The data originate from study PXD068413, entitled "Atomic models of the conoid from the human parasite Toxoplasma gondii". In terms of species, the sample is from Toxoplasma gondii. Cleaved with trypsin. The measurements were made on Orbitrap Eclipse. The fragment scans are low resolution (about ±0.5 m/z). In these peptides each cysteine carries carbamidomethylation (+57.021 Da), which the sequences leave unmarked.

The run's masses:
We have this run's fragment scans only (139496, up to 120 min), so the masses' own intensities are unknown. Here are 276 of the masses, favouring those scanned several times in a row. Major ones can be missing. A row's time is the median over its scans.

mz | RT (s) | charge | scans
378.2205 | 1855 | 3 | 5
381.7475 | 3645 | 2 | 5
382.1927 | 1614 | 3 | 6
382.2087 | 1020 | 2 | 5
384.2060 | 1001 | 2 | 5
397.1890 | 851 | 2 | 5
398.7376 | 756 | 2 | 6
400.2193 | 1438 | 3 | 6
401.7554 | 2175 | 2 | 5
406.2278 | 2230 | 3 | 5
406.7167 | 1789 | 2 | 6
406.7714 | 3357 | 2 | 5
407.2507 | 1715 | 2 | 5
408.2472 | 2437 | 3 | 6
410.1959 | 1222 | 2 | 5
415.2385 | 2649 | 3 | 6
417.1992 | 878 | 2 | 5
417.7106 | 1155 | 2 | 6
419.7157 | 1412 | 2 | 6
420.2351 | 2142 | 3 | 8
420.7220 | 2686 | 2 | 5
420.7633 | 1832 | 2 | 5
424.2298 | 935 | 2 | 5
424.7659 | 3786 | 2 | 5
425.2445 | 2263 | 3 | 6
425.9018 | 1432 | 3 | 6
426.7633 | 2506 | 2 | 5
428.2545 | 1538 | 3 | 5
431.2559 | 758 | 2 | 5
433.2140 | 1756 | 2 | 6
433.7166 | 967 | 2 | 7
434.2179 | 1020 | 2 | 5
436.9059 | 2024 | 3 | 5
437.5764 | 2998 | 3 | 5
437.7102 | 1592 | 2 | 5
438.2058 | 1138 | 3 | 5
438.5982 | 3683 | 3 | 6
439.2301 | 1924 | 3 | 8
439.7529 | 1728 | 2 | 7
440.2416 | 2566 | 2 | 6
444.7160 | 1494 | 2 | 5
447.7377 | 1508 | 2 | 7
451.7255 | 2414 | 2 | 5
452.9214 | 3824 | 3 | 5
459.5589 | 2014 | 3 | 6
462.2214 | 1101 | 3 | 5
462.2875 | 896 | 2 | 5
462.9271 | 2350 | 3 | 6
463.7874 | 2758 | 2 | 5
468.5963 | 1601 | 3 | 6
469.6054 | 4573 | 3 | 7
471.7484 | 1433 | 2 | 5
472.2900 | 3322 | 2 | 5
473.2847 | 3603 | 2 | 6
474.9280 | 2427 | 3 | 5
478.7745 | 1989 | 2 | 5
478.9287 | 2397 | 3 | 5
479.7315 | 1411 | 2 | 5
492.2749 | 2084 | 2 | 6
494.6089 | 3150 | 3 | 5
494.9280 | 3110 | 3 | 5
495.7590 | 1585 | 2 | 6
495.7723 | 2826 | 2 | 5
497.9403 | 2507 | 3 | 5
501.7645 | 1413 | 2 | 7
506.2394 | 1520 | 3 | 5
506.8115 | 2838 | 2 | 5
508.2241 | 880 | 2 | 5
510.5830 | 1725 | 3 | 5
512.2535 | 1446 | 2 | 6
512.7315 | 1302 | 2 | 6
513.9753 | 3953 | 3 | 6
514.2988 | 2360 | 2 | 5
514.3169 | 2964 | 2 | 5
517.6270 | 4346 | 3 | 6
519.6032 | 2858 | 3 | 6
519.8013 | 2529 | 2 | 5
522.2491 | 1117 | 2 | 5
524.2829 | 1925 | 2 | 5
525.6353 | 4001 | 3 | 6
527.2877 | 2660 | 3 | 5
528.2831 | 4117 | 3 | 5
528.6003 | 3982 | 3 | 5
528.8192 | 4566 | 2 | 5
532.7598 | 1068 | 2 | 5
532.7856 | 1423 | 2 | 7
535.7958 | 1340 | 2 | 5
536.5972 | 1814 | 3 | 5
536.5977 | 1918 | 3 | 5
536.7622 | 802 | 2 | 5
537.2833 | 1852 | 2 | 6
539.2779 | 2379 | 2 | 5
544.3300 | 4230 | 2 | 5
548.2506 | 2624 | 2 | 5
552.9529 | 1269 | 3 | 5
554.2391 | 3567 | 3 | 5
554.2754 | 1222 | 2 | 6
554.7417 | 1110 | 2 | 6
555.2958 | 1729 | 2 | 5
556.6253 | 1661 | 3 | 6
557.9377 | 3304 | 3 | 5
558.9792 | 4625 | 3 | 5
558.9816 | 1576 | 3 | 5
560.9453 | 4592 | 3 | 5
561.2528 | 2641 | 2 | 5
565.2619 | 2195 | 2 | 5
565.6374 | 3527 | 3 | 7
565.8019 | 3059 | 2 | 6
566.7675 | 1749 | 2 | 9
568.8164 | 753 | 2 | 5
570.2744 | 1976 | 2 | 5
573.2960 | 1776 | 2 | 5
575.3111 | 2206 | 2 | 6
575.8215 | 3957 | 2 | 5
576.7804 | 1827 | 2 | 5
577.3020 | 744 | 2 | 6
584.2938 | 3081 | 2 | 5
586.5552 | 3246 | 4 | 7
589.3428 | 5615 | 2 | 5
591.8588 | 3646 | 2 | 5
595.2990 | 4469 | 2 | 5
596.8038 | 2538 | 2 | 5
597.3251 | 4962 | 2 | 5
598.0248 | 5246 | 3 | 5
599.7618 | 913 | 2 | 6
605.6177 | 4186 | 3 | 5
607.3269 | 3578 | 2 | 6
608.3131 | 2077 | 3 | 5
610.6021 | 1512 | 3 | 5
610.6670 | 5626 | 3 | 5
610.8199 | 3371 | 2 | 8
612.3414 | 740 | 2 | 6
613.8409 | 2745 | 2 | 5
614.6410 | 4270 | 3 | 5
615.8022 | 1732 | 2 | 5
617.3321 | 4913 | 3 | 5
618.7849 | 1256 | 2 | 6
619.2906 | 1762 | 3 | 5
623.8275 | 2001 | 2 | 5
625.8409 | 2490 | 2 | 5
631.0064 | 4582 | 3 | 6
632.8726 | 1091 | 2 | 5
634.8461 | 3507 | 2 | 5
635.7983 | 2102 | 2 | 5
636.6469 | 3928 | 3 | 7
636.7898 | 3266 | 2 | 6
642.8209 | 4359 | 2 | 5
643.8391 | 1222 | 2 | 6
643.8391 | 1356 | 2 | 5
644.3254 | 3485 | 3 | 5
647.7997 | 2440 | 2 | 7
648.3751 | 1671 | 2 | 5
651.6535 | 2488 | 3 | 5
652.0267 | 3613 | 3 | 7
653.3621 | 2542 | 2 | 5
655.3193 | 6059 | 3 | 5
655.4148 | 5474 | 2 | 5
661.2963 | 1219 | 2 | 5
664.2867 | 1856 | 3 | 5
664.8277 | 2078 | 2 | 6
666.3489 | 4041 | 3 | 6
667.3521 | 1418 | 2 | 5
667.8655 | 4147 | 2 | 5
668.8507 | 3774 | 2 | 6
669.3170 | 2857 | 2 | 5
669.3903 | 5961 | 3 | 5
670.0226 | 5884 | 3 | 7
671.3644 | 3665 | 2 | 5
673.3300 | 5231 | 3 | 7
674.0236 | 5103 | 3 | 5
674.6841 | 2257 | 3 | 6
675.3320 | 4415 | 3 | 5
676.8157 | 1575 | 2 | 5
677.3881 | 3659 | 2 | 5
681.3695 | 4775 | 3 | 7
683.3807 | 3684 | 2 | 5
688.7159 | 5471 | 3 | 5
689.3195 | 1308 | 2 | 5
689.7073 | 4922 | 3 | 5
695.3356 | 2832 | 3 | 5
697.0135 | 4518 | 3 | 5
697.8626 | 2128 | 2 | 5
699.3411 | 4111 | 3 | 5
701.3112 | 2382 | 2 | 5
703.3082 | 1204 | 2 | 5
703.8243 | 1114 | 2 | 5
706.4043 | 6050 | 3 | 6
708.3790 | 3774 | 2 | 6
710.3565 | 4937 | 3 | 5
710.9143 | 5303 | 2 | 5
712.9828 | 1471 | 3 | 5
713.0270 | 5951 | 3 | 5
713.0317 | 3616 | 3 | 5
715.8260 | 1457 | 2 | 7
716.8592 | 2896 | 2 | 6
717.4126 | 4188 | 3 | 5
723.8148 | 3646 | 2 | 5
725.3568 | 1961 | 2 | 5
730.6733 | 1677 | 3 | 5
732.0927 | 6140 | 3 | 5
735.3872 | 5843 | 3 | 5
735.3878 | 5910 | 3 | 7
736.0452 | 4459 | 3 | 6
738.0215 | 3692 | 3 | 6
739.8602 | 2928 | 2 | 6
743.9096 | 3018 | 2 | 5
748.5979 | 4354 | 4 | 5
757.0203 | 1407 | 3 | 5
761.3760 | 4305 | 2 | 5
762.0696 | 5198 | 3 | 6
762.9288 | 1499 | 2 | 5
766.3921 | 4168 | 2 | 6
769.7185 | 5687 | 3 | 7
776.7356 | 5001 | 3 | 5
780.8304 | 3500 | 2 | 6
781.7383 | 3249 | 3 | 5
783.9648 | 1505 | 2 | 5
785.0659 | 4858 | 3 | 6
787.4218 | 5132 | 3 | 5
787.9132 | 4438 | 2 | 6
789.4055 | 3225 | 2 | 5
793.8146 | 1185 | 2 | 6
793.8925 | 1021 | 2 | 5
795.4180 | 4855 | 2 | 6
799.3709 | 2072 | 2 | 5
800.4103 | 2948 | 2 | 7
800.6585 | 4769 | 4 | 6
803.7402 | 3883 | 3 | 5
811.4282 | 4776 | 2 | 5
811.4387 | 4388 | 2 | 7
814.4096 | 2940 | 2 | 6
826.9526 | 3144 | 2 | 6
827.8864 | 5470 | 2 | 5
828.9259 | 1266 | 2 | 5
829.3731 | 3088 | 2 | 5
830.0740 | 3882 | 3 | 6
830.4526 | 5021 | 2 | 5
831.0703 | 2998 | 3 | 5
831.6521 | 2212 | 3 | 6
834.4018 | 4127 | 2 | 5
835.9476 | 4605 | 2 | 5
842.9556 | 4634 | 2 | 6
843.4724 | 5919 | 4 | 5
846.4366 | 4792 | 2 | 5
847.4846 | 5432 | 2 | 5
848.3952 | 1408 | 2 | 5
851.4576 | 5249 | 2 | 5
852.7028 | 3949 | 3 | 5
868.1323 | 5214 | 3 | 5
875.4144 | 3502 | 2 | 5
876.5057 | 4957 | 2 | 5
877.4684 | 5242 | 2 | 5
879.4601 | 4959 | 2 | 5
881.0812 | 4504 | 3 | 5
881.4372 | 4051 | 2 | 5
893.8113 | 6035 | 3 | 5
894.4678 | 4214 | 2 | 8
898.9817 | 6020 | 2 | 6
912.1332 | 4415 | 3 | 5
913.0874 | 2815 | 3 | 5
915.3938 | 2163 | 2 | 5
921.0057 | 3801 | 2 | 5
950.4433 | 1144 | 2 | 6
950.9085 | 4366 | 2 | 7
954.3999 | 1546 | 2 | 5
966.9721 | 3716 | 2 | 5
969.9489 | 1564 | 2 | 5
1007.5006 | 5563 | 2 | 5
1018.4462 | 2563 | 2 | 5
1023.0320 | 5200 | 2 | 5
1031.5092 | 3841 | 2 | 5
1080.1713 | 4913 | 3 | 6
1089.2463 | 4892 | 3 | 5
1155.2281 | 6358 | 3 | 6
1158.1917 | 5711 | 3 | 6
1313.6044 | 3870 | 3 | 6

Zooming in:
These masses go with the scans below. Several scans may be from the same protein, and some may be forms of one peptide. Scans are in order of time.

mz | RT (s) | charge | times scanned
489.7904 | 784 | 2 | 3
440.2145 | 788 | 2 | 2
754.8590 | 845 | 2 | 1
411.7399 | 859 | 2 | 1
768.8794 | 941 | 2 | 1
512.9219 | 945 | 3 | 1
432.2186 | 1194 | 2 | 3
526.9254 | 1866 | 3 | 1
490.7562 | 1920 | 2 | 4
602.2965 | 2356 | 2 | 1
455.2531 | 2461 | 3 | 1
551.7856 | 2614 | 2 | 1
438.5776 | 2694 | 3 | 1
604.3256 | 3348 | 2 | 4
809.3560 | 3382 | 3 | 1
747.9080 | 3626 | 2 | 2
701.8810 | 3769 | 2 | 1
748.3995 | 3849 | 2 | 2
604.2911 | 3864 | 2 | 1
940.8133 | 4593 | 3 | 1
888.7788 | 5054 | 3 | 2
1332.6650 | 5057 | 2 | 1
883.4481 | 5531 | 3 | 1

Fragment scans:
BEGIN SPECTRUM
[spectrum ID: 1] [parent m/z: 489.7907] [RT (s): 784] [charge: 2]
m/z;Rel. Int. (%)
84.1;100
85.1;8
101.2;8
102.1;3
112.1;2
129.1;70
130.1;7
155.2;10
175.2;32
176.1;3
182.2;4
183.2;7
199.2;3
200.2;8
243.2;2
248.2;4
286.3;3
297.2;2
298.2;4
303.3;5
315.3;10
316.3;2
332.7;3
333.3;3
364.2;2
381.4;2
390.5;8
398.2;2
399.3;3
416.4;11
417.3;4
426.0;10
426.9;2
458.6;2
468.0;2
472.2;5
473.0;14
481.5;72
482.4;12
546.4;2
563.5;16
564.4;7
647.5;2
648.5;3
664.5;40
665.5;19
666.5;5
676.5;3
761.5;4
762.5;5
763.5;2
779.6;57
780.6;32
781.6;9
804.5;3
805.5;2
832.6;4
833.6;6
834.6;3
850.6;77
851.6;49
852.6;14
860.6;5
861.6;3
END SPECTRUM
Best hit: KADTFIKR [0.99]
Annotated peaks:
175.2  y1 +R
303.3  y2 +K
416.4  y3 +I
563.5  y4 +F
664.5  y5 +T
779.6  y6 +D
390.5  y6^2
850.6  y7 +A
426.0  y7^2
200.2  b2 +KA
315.3  b3 +D
676.5  b6 +TFI
804.5  b7 +K
286.3  y2-NH3
647.5  y5-NH3
761.5  y6-H2O
762.5  y6-NH3
832.6  y7-H2O
833.6  y7-NH3
182.2  b2-H2O
183.2  b2-NH3
297.2  b3-H2O
298.2  b3-NH3
101.2  a1
648.5  a6
564.4  y4 iso1
665.5  y5 iso1
763.5  y6-NH3 iso1
780.6  y6 iso1
834.6  y7-NH3 iso1
851.6  y7 iso1

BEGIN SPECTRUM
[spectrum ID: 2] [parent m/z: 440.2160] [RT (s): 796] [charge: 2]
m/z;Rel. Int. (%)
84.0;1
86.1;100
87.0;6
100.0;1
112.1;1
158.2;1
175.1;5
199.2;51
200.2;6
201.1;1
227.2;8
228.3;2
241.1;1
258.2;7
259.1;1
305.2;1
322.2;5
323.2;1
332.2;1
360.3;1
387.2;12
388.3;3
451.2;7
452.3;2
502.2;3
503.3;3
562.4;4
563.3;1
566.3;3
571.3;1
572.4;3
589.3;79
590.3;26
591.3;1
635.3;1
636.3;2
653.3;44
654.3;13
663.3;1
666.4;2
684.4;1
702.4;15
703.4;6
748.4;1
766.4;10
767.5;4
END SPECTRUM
Best hit: IISDEM[Oxidation]R [0.99]
Annotated peaks:
175.1  y1 +R
322.2  y2 +M[Oxidation]
451.2  y3 +E
566.3  y4 +D
653.3  y5 +S
766.4  y6 +I
227.2  b2 +II
199.2  a2
452.3  y3 iso1
654.3  y5 iso1
767.5  y6 iso1

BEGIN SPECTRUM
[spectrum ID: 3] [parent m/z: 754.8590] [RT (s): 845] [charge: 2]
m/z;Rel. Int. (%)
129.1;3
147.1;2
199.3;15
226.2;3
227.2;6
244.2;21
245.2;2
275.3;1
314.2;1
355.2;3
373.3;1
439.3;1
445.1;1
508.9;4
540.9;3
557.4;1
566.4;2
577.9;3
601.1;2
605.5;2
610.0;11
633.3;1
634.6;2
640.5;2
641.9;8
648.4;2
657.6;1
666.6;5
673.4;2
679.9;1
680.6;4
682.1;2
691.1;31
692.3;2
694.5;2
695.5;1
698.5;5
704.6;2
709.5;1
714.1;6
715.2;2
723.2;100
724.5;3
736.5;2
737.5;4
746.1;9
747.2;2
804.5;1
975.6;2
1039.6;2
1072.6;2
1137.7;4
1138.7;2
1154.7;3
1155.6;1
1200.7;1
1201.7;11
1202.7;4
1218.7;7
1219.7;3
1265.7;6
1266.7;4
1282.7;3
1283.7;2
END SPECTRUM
Best hit: IISDEM[Oxidation]RQM[Oxidation]EPK [0.99]
Annotated peaks:
244.2  y2 +PK
648.4  y5 +QM[Oxidation]E
540.9  y8^2 +EM[Oxidation]R
1282.7  y10 +SD
641.9  y10^2
698.5  y11^2 +I
129.1  y1-H2O
226.2  y2-H2O
355.2  y3-H2O
199.3  a2
746.1  p-H2O^2
1283.7  y10 iso1

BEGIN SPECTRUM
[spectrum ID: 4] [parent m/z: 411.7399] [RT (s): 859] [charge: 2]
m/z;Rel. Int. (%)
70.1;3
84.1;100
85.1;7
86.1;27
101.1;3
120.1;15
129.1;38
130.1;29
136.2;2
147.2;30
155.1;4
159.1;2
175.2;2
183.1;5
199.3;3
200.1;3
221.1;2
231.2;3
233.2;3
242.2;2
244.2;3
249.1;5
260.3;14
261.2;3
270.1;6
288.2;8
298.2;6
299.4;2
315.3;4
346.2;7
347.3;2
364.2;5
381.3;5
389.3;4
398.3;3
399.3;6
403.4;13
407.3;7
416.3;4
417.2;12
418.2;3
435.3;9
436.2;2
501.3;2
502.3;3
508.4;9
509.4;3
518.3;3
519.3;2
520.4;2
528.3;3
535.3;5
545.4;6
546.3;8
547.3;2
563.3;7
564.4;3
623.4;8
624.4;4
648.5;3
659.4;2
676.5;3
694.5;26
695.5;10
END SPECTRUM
Relative to scan 1, this peptide measures about 156.10 Da lighter. Recurring here: that scan's b2 and b3. Moved by the same mass: that scan's y2 to 147.2 (y1 here), y3 to 260.3 (y2 here), y4 to 407.3 (y3 here), y5 to 508.4 (y4 here), y6 to 623.4 (y5 here).
Best hit: KADTFIK [0.99]
Annotated peaks:
147.2  y1 +K
260.3  y2 +I
407.3  y3 +F
508.4  y4 +T
623.4  y5 +D
694.5  y6 +A
200.1  b2 +KA
315.3  b3 +D
416.3  b4 +T
563.3  b5 +F
129.1  y1-H2O
242.2  y2-H2O
183.1  b2-NH3
298.2  b3-NH3
398.3  b4-H2O
399.3  b4-NH3
545.4  b5-H2O
546.3  b5-NH3
659.4  b6-NH3
101.1  a1
86.1  imm(L/I)
120.1  imm(F)
509.4  y4 iso1
547.3  b5-NH3 iso1
564.4  b5 iso1
624.4  y5 iso1
695.5  y6 iso1

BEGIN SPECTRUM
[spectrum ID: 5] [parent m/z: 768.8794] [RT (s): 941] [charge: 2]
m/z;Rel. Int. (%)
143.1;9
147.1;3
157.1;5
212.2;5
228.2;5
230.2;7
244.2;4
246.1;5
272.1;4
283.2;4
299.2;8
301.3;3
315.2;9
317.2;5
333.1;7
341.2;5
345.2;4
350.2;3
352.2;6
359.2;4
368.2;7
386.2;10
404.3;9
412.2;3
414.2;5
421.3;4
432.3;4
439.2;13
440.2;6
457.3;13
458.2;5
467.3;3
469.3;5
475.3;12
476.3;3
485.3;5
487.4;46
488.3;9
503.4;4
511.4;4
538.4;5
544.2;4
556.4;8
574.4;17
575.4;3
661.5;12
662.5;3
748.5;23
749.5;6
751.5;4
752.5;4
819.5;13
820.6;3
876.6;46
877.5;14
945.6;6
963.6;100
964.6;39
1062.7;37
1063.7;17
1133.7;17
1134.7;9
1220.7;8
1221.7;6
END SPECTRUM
Best hit: AASSSAVSGASSSPGSVK [0.99]
Annotated peaks:
147.1  y1 +K
487.4  y5
748.5  y8 +SSS
819.5  y9 +A
876.6  y10 +G
439.2  y10^2
963.6  y11 +S
1062.7  y12 +V
1133.7  y13 +A
1220.7  y14 +S
143.1  b2 +AA
230.2  b3 +S
317.2  b4 +S
404.3  b5 +S
475.3  b6 +A
469.3  y5-H2O
212.2  b3-H2O
299.2  b4-H2O
386.2  b5-H2O
457.3  b6-H2O
556.4  b7-H2O or y6-H2O
574.4  y6 or b7
661.5  b8 or y7
458.2  b6-H2O iso1
476.3  b6 iso1
488.3  y5 iso1
749.5  y8 iso1
820.6  y9 iso1
877.5  y10 iso1
964.6  y11 iso1
1063.7  y12 iso1
1134.7  y13 iso1
1221.7  y14 iso1

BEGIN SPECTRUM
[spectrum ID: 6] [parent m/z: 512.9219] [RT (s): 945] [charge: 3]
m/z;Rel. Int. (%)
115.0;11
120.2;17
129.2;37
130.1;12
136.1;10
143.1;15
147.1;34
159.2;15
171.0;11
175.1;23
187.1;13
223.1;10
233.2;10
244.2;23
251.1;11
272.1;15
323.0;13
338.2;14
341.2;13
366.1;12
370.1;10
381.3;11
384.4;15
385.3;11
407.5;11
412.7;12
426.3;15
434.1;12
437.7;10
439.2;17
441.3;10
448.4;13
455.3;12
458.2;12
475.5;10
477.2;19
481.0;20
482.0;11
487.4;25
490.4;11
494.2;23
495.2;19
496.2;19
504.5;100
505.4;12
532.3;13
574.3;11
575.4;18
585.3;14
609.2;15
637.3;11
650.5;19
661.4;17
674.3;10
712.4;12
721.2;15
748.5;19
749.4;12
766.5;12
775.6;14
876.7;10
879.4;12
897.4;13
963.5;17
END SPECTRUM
The same neutral mass as scan 5, at another charge and at about the same time. Recurring here: that scan's b2, y1, y5 and y8.
Best hit: AASSSAVSGASSSPGSVK [0.99]
Annotated peaks:
147.1  y1 +K
487.4  y5
748.5  y8 +SSS
143.1  b2 +AA
129.2  y1-H2O
661.4  y7 or b8
963.5  y11 or b12

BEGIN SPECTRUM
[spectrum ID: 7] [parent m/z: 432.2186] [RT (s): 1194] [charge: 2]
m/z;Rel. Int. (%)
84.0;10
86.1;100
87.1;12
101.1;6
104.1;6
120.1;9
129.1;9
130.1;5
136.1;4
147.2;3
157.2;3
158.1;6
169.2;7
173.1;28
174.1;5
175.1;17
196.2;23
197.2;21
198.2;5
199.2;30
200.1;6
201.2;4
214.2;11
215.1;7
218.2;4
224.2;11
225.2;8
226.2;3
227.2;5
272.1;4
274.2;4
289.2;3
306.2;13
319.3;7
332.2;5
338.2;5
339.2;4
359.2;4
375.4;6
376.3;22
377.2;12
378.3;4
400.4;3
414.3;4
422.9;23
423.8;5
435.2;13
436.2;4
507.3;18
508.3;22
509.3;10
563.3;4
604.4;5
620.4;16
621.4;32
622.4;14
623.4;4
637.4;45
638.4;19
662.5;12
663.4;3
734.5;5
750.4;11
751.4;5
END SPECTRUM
Compared with scan 2, the neutral mass is about 15.99 Da lighter. Shared peaks include that scan's b2 and y1. Moved by the same mass: that scan's y2 to 306.2, y3 to 435.2, y5 to 637.4, y6 to 750.4.
Best hit: IISDEMR [0.95]
Annotated peaks:
175.1  y1 +R
306.2  y2 +M
435.2  y3 +E
637.4  y5 +SD
750.4  y6 +I
227.2  b2 +II
157.2  y1-H2O
158.1  y1-NH3
289.2  y2-NH3
199.2  a2
104.1  imm(M)
436.2  y3 iso1
638.4  y5 iso1
751.4  y6 iso1

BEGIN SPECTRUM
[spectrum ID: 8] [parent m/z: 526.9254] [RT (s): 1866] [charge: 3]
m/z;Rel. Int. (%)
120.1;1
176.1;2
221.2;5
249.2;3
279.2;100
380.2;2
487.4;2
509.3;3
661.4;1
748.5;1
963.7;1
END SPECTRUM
Compared with scan 5, this peptide measures about 42.01 Da heavier. Shared peaks include scan 5's y5, y8 and y11.
Best hit: [Acetyl]-AASSSAVSGASSSPGSVK [0.60]
Annotated peaks:
487.4  y5
661.4  y7 +SS
748.5  y8 +S
963.7  y11 +SGA

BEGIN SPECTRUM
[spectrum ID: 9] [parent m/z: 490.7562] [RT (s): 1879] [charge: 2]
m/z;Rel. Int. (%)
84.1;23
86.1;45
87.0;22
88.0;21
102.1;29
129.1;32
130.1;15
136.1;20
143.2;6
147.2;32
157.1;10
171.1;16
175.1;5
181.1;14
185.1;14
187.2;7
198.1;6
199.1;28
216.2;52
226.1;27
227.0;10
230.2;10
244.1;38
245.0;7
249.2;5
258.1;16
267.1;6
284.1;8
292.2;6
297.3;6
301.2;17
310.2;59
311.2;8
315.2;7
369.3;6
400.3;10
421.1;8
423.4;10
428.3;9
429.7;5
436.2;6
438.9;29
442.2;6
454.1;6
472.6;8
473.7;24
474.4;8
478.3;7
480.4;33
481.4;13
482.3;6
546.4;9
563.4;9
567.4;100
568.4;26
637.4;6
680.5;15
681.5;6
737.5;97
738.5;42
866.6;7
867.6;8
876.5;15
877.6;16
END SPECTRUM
Best hit: NEGISGLYK [0.99]
Annotated peaks:
147.2  y1 +K
310.2  y2 +Y
423.4  y3 +L
480.4  y4 +G
567.4  y5 +S
680.5  y6 +I
737.5  y7 +G
369.3  y7^2
866.6  y8 +E
244.1  b2 +NE
301.2  b3 +G
129.1  y1-H2O
292.2  y2-H2O
226.1  b2-H2O
284.1  b3-NH3
216.2  a2
86.1  imm(L/I)
136.1  imm(Y)
481.4  y4 iso1
568.4  y5 iso1
681.5  y6 iso1
738.5  y7 iso1

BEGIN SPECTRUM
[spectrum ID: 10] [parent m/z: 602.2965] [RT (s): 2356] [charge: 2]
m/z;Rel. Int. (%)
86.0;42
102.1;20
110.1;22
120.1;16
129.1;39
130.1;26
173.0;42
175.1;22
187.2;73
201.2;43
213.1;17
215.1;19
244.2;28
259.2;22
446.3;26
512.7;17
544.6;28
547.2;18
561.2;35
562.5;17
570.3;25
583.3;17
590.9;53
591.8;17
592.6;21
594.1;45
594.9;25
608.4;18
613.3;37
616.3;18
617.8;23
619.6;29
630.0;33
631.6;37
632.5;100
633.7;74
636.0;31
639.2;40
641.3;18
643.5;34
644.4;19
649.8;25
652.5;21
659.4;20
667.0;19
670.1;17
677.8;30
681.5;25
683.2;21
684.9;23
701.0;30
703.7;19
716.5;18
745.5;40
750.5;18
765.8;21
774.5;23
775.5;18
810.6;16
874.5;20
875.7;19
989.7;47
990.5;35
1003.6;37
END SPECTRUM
Best hit: AEEELADLSAR [0.99]
Annotated peaks:
175.1  y1 +R
446.3  y4 +LSA
561.2  y5 +D
632.5  y6 +A
745.5  y7 +L
874.5  y8 +E
1003.6  y9 +E
201.2  b2 +AE
643.5  b6
173.0  a2
86.0  imm(L/I)
644.4  b6 iso1

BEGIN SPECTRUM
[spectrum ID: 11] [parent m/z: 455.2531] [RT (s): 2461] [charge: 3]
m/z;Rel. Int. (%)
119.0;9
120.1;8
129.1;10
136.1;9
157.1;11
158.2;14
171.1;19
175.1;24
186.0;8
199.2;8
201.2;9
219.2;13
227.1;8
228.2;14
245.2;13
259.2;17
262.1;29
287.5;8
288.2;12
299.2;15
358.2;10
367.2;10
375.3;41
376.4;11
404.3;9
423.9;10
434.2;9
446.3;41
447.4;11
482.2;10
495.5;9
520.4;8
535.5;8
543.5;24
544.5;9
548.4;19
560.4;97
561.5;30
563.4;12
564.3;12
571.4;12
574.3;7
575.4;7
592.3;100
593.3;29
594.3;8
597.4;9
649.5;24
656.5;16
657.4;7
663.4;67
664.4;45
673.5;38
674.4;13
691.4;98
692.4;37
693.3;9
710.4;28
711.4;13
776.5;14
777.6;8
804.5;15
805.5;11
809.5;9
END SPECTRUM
Best hit: RNYTGVLNAISR [0.99]
Annotated peaks:
175.1  y1 +R
262.1  y2 +S
375.3  y3 +I
446.3  y4 +A
560.4  y5 +N
673.5  y6 +L
434.2  b3 +RNY
535.5  b4 +T
592.3  b5 +G
691.4  b6 +V
804.5  b7 +L
495.5  b9^2 +NA
157.1  y1-H2O
245.2  y2-NH3
574.3  b5-H2O
129.1  a1
136.1  imm(Y)
376.4  y3 iso1
447.4  y4 iso1
561.5  y5 iso1
593.3  b5 iso1
674.4  y6 iso1
692.4  b6 iso1

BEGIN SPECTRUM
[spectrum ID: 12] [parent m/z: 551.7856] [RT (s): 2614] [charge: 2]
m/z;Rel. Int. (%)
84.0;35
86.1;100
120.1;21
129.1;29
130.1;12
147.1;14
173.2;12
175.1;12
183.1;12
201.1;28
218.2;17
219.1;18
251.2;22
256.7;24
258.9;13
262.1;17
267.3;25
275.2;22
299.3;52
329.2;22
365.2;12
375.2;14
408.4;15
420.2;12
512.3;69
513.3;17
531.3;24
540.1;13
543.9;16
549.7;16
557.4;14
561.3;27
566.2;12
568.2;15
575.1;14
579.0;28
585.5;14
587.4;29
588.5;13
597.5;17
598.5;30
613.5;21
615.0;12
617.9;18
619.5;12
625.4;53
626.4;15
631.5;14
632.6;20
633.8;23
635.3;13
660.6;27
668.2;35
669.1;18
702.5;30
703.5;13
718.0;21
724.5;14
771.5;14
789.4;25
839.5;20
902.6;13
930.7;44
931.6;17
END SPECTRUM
Best hit: EALEEALEAK [0.99]
Annotated peaks:
147.1  y1 +K
218.2  y2 +A
531.3  y5 +ALE
660.6  y6 +E
789.4  y7 +E
902.6  y8 +L
201.1  b2 +EA
129.1  y1-H2O
329.2  y3-H2O
183.1  b2-H2O
625.4  b6-H2O
173.2  a2
86.1  imm(L/I)
626.4  b6-H2O iso1

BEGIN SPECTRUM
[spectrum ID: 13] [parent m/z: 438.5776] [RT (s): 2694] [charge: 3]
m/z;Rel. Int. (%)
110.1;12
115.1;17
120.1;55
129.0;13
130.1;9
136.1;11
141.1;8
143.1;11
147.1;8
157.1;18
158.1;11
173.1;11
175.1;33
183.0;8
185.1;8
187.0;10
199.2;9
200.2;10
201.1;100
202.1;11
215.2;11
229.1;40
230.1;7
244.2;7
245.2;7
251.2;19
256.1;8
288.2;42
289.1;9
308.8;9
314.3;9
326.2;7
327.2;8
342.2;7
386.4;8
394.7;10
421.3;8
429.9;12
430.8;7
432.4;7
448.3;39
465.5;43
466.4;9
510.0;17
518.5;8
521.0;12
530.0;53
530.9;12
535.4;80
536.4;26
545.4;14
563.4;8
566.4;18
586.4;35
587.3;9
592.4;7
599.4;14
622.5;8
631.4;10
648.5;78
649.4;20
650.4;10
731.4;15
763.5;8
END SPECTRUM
Best hit: AALEAELDAVRR [0.99]
Annotated peaks:
175.1  y1 +R
251.2  y4^2 +AVR
308.8  y5^2 +D
429.9  y7^2 +EL
465.5  y8^2 +A
530.0  y9^2 +E
586.4  y10^2 +L
143.1  b2 +AA
256.1  b3 +L
599.4  y5-NH3
115.1  a2

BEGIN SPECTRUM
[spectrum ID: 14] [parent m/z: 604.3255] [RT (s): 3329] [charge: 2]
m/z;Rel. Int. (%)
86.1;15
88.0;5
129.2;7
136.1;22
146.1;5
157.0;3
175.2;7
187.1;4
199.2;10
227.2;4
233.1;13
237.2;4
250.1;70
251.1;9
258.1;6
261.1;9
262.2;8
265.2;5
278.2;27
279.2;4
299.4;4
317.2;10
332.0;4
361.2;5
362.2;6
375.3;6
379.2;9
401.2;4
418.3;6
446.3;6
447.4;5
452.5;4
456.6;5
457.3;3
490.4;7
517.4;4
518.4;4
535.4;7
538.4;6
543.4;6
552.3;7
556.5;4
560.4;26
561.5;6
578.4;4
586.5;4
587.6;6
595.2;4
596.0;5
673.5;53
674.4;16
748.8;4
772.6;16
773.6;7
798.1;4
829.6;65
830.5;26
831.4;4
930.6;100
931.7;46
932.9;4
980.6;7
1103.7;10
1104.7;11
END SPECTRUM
Against scan 11, this peptide measures about 156.10 Da lighter. Shared peaks include that scan's y1, y2, y3, y4, y5 and y6. Shifted by that mass: scan 11's b3 to 278.2 (b2 here), b4 to 379.2 (b3 here), b6 to 535.4 (b5 here).
Best hit: NYTGVLNAISR [0.99]
Annotated peaks:
175.2  y1 +R
262.2  y2 +S
375.3  y3 +I
446.3  y4 +A
560.4  y5 +N
673.5  y6 +L
772.6  y7 +V
829.6  y8 +G
930.6  y9 +T
278.2  b2 +NY
379.2  b3 +T
535.4  b5 +GV
543.4  y5-NH3
261.1  b2-NH3
361.2  b3-H2O
362.2  b3-NH3
418.3  b4-H2O
517.4  b5-H2O
250.1  a2
86.1  imm(L/I)
136.1  imm(Y)
561.5  y5 iso1
674.4  y6 iso1
773.6  y7 iso1
830.5  y8 iso1
931.7  y9 iso1

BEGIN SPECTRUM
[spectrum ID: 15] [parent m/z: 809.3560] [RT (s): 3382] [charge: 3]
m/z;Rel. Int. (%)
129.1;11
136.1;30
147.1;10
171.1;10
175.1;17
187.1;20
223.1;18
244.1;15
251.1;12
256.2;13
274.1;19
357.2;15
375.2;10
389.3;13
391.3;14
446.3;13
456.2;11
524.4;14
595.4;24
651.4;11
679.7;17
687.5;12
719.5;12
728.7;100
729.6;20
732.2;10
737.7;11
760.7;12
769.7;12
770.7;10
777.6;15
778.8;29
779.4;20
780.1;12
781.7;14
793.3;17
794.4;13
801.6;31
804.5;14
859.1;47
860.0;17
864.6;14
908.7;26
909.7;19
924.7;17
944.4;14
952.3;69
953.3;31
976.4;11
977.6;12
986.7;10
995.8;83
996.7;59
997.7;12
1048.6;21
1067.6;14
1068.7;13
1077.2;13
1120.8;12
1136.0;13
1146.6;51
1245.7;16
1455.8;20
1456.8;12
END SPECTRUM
Best hit: ADSYSSVCTPGPHAGTGADFLCR [0.99]
Annotated peaks:
175.1  y1 +R
595.4  y4 +FLC
781.7  y6 +AD
391.3  y6^2
1067.6  y10
651.4  y12^2 +PH
679.7  y13^2 +G
1455.8  y14 +P
728.7  y14^2
778.8  y15^2 +T
908.7  y17^2 +VC
952.3  y18^2 +S
995.8  y19^2 +S
1077.2  y20^2 +Y
1120.8  y21^2 +S
187.1  b2 +AD
274.1  b3 +S
524.4  b5 +YS
986.7  y19-H2O^2
256.2  b3-H2O
859.1  y16^2 or b18^2
136.1  imm(Y)
1456.8  y14 iso1

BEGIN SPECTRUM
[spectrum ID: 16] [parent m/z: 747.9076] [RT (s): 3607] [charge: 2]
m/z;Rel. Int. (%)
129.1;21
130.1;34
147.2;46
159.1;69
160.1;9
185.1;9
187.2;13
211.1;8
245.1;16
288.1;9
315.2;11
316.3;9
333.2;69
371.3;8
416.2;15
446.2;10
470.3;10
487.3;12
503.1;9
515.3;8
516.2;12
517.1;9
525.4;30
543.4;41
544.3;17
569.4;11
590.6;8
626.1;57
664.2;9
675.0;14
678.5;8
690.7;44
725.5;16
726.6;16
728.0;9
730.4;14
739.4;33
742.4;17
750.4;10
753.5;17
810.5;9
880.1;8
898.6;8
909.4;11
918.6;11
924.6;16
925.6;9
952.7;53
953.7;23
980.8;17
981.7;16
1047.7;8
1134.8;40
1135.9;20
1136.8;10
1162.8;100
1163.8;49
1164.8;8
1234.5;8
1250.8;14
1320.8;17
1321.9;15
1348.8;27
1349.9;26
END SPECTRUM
Best hit: DENGVARPLPLWK [0.99]
Annotated peaks:
147.2  y1 +K
333.2  y2 +W
446.2  y3 +L
543.4  y4 +P
753.5  y6 +PL
909.4  y7 +R
980.8  y8 +A
1250.8  y11 +NGV
626.1  y11^2
690.7  y12^2 +E
245.1  b2 +DE
416.2  b4 +NG
515.3  b5 +V
742.4  b7 +AR
952.7  b9 +PL
1162.8  b11 +PL
1348.8  b12 +W
129.1  y1-H2O
315.2  y2-H2O
725.5  b7-NH3
487.3  a5
525.4  y4-H2O or b10^2
159.1  imm(W)
544.3  y4 iso1
953.7  b9 iso1
1163.8  b11 iso1
1349.9  b12 iso1

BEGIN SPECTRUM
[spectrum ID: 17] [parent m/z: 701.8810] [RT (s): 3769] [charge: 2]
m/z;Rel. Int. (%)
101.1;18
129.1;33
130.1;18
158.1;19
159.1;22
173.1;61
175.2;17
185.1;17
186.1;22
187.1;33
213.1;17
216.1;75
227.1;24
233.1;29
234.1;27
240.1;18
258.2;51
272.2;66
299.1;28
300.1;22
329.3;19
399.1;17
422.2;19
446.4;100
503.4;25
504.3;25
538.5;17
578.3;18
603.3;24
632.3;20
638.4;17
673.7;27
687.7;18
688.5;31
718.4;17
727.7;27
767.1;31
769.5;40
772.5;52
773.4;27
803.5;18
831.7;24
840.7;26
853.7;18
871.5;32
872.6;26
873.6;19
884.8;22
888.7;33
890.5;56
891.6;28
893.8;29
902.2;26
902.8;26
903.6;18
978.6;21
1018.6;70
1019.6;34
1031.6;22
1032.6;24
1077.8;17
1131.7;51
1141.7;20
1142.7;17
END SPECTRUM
Best hit: TAVLQSDLETLGR [0.99]
Annotated peaks:
175.2  y1 +R
446.4  y4 +TLG
688.5  y6 +LE
803.5  y7 +D
890.5  y8 +S
1018.6  y9 +Q
1131.7  y10 +L
173.1  b2 +TA
272.2  b3 +V
891.6  y8 iso1
1019.6  y9 iso1

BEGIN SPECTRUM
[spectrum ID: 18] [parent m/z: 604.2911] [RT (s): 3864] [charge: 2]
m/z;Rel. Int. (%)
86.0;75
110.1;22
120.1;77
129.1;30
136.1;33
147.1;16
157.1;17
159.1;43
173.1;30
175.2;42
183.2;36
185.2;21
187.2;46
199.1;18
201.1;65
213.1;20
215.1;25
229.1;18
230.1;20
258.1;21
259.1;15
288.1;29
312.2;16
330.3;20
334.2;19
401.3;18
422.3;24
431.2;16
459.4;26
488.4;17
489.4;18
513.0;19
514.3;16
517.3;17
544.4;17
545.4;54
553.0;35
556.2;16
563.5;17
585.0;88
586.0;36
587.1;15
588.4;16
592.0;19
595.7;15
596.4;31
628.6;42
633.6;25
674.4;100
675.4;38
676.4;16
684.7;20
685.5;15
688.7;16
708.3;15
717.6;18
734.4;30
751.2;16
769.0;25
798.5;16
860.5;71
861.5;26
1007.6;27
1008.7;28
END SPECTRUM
Best hit: EAFWEEQLR [0.99]
Annotated peaks:
175.2  y1 +R
288.1  y2 +L
545.4  y4 +EQ
674.4  y5 +E
860.5  y6 +W
1007.6  y7 +F
201.1  b2 +EA
183.2  b2-H2O
173.1  a2
86.0  imm(L/I)
120.1  imm(F)
159.1  imm(W)
675.4  y5 iso1
861.5  y6 iso1

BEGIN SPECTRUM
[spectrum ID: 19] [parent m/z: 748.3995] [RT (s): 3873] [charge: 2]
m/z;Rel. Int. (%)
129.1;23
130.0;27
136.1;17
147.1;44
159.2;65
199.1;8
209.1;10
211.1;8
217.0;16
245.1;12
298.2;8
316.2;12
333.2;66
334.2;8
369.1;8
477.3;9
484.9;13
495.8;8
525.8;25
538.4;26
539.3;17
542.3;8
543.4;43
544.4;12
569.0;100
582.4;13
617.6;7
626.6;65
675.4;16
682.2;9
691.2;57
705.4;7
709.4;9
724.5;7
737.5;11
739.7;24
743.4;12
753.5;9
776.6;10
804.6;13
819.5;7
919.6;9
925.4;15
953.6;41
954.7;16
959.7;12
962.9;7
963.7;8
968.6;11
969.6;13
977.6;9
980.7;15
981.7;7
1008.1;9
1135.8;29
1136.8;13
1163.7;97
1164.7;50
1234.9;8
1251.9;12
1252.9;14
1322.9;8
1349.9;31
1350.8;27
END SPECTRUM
Relative to scan 16, this peptide measures about 0.98 Da heavier. Recurring here: scan 16's b2, y1, y2, y4, y6, y8, y11^2 and y12^2.
Best hit: DEN[Deamidated]GVARPLPLWK [0.99]
Annotated peaks:
147.1  y1 +K
333.2  y2 +W
543.4  y4 +PL
753.5  y6 +PL
980.7  y8 +AR
569.0  y10^2 +GV
1251.9  y11 +N[Deamidated]
626.6  y11^2
691.2  y12^2 +E
245.1  b2 +DE
743.4  b7
953.6  b9 +PL
477.3  b9^2
525.8  b10^2 +P
1163.7  b11 +L
582.4  b11^2
1349.9  b12 +W
675.4  b12^2
129.1  y1-H2O
316.2  y2-NH3
963.7  y8-NH3
1234.9  y11-NH3
217.0  a2
739.7  p-H2O^2
159.2  imm(W)
544.4  y4 iso1
954.7  b9 iso1
981.7  y8 iso1
1164.7  b11 iso1
1350.8  b12 iso1

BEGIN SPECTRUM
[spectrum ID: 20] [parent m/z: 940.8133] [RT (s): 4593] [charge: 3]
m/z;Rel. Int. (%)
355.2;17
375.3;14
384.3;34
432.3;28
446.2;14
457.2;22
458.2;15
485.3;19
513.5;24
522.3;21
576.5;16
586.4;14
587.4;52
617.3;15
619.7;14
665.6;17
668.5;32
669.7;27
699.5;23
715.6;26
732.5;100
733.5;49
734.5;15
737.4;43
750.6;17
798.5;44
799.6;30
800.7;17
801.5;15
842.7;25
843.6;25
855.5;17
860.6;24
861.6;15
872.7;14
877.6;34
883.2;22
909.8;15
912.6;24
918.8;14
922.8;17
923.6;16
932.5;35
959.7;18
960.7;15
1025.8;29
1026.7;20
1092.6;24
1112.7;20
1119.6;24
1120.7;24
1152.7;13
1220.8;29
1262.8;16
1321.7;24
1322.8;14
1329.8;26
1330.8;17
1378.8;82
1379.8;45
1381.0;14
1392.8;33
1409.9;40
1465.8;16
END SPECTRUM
Best hit: RVQPFAVGGLSGCVATTCVQPIDM[Oxidation]IK [0.99]
Annotated peaks:
522.3  y4
732.5  y6 +PI
860.6  y7 +Q
959.7  y8 +V
1119.6  y9 +C
1220.8  y10 +T
1321.7  y11 +T
1392.8  y12 +A
384.3  b3 +RVQ
699.5  b6 +PFA
798.5  b7 +V
912.6  b9 +GG
1025.8  b10 +L
513.5  b10^2
1112.7  b11 +S
1329.8  b13 +GC
665.6  b13^2
750.6  b15^2 +VA
737.4  y13-H2O^2
1152.7  b12-NH3
733.5  y6 iso1
799.6  b7 iso1
861.6  y7 iso1
1026.7  b10 iso1
1322.8  y11 iso1
1330.8  b13 iso1

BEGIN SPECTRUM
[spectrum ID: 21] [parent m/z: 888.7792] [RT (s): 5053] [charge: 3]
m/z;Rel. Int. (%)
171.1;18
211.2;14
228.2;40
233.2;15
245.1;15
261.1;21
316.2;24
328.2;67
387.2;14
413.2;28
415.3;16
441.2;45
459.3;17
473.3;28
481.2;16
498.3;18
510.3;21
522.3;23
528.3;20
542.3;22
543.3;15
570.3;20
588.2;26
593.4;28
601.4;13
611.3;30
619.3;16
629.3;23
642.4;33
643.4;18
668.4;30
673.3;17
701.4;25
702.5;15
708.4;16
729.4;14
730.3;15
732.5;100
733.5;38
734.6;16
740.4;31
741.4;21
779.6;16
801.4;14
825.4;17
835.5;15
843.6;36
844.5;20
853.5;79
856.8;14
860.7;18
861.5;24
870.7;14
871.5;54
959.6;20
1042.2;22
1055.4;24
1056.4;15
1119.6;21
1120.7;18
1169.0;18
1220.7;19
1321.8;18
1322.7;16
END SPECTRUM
Compared with scan 20, the neutral mass is about 156.10 Da lighter. Recurring here: scan 20's y4, y6, y7, y8, y9, y10 and y11. Moved by the same mass: that scan's b3 to 228.2 (b2 here), b7 to 642.4 (b6 here).
Best hit: VQPFAVGGLSGCVATTCVQPIDM[Oxidation]IK [0.90]
Annotated peaks:
522.3  y4
732.5  y6 +PI
860.7  y7 +Q
959.6  y8 +V
1119.6  y9 +C
1220.7  y10 +T
1321.8  y11 +T
228.2  b2 +VQ
642.4  b6
853.5  b17^2
211.2  b2-NH3
643.4  b6 iso1
733.5  y6 iso1
1120.7  y9 iso1
1322.7  y11 iso1

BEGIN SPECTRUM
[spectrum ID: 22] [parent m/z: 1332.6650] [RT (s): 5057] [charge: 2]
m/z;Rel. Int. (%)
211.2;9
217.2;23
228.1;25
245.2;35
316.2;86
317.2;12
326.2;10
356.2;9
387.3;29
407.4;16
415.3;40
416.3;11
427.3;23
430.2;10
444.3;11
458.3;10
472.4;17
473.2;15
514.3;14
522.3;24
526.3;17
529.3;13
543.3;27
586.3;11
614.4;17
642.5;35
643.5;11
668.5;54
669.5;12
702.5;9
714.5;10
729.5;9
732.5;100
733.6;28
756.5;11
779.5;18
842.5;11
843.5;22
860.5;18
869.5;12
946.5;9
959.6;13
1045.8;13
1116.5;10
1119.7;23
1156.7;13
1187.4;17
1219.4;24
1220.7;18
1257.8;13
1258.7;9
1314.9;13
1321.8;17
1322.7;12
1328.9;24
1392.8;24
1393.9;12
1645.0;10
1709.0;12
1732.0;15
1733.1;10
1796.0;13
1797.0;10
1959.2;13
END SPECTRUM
Same neutral mass as scan 21, at another charge and at about the same time. The peaks in common include scan 21's b6, y4, y6, y7, y8, y9, y10 and y11.
Best hit: VQPFAVGGLSGCVATTCVQPIDM[Oxidation]IK [0.99]
Annotated peaks:
407.4  y3 +M[Oxidation]IK
522.3  y4 +D
732.5  y6 +PI
860.5  y7 +Q
959.6  y8 +V
1119.7  y9 +C
1220.7  y10 +T
1321.8  y11 +T
1392.8  y12 +A
1709.0  y15 +GCV
1796.0  y16 +S
1219.4  y23^2
228.1  b2 +VQ
472.4  b4 +PF
543.3  b5 +A
642.5  b6 +V
756.5  b8 +GG
869.5  b9 +L
714.5  y6-H2O
842.5  y7-H2O
843.5  y7-NH3
211.2  b2-NH3
526.3  b5-NH3
1156.7  b12-NH3
614.4  a6
643.5  b6 iso1
733.6  y6 iso1
1322.7  y11 iso1
1393.9  y12 iso1
1797.0  y16 iso1

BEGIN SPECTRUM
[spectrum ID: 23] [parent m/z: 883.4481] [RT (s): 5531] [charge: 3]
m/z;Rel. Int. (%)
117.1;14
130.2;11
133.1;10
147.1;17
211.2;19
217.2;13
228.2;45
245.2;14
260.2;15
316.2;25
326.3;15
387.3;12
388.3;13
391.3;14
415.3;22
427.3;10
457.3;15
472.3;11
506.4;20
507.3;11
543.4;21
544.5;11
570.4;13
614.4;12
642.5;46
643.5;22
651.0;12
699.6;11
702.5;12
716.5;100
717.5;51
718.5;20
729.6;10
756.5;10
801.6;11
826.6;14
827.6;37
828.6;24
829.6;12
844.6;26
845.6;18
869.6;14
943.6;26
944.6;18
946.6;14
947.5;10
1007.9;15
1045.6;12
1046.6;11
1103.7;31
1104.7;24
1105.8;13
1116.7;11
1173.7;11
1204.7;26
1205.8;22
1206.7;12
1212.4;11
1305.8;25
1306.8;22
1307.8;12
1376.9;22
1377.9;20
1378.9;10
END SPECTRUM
Relative to scan 22, the neutral mass is about 15.99 Da lighter. Shared peaks include that scan's b2, b4, b5, b6, b8 and b9. Moved by the same mass: that scan's y3 to 391.3, y4 to 506.4, y6 to 716.5, y7 to 844.6, y8 to 943.6.
Best hit: VQPFAVGGLSGCVATTCVQPIDMIK [0.99]
Annotated peaks:
147.1  y1 +K
260.2  y2 +I
391.3  y3 +M
506.4  y4 +D
716.5  y6 +PI
844.6  y7 +Q
943.6  y8 +V
1103.7  y9 +C
1204.7  y10 +T
1305.8  y11 +T
1376.9  y12 +A
228.2  b2 +VQ
472.3  b4 +PF
543.4  b5 +A
642.5  b6 +V
699.6  b7 +G
756.5  b8 +G
869.6  b9 +L
1173.7  b12 +SGC
130.2  y1-NH3
826.6  y7-H2O
827.6  y7-NH3
211.2  b2-NH3
614.4  a6
643.5  b6 iso1
717.5  y6 iso1
828.6  y7-NH3 iso1
845.6  y7 iso1
944.6  y8 iso1
1104.7  y9 iso1
1205.8  y10 iso1
1306.8  y11 iso1
1377.9  y12 iso1

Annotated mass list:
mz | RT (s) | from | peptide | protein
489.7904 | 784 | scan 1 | KADTFIKR | 2-oxoglutarate/malate translocase OMT (A0A7J6K640)
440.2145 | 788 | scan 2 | IISDEM[Oxidation]R | 2-oxoglutarate/malate translocase OMT (A0A7J6K640)
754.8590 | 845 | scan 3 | IISDEM[Oxidation]RQM[Oxidation]EPK | 2-oxoglutarate/malate translocase OMT (A0A7J6K640)
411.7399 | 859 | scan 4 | KADTFIK | 2-oxoglutarate/malate translocase OMT (A0A7J6K640)
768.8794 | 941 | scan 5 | AASSSAVSGASSSPGSVK | 2-oxoglutarate/malate translocase OMT (A0A7J6K640)
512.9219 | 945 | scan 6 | AASSSAVSGASSSPGSVK | 2-oxoglutarate/malate translocase OMT (A0A7J6K640)
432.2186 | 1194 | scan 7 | IISDEMR | 2-oxoglutarate/malate translocase OMT (A0A7J6K640)
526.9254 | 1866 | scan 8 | [Acetyl]-AASSSAVSGASSSPGSVK (uncertain) | 2-oxoglutarate/malate translocase OMT (A0A7J6K640), if the peptide is right
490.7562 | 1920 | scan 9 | NEGISGLYK | 2-oxoglutarate/malate translocase OMT (A0A7J6K640)
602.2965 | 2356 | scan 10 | AEEELADLSAR | Uncharacterized protein (A0A125YQ98)
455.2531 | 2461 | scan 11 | RNYTGVLNAISR | 2-oxoglutarate/malate translocase OMT (A0A7J6K640)
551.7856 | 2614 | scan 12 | EALEEALEAK | Uncharacterized protein (A0A125YQ98)
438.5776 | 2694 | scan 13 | AALEAELDAVRR | Uncharacterized protein (A0A125YQ98)
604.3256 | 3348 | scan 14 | NYTGVLNAISR | 2-oxoglutarate/malate translocase OMT (A0A7J6K640)
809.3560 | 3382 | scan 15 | ADSYSSVCTPGPHAGTGADFLCR | Uncharacterized protein (A0A125YQ98)
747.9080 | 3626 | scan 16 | DENGVARPLPLWK | 2-oxoglutarate/malate translocase OMT (A0A7J6K640)
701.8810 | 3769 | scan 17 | TAVLQSDLETLGR | Uncharacterized protein (A0A125YQ98)
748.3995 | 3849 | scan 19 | DEN[Deamidated]GVARPLPLWK | 2-oxoglutarate/malate translocase OMT (A0A7J6K640)
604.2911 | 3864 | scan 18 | EAFWEEQLR | Uncharacterized protein (A0A125YQ98)
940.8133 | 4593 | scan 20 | RVQPFAVGGLSGCVATTCVQPIDM[Oxidation]IK | 2-oxoglutarate/malate translocase OMT (A0A7J6K640)
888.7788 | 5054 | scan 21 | VQPFAVGGLSGCVATTCVQPIDM[Oxidation]IK | 2-oxoglutarate/malate translocase OMT (A0A7J6K640)
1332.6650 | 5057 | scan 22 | VQPFAVGGLSGCVATTCVQPIDM[Oxidation]IK | 2-oxoglutarate/malate translocase OMT (A0A7J6K640)
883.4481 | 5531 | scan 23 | VQPFAVGGLSGCVATTCVQPIDMIK | 2-oxoglutarate/malate translocase OMT (A0A7J6K640)

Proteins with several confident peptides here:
- Scans 1, 2, 3, 4, 5, 6, 7, 9, 11, 14, 16, 19, 20, 21, 22 and 23: 11 peptides of 2-oxoglutarate/malate translocase OMT (TGRH88_077980, A0A7J6K640). These scans cover residues 2-52, 77-85, 107-131 and 169-180 of its 323 residues. Scan 8 may belong here too.
- Scans 10, 12, 13, 15, 17 and 18: 6 peptides of Uncharacterized protein (TGME49_239050, A0A125YQ98). These scans cover residues 169-191, 506-514, 697-707, 723-734, 795-804 and 1026-1038 of its 1182 residues.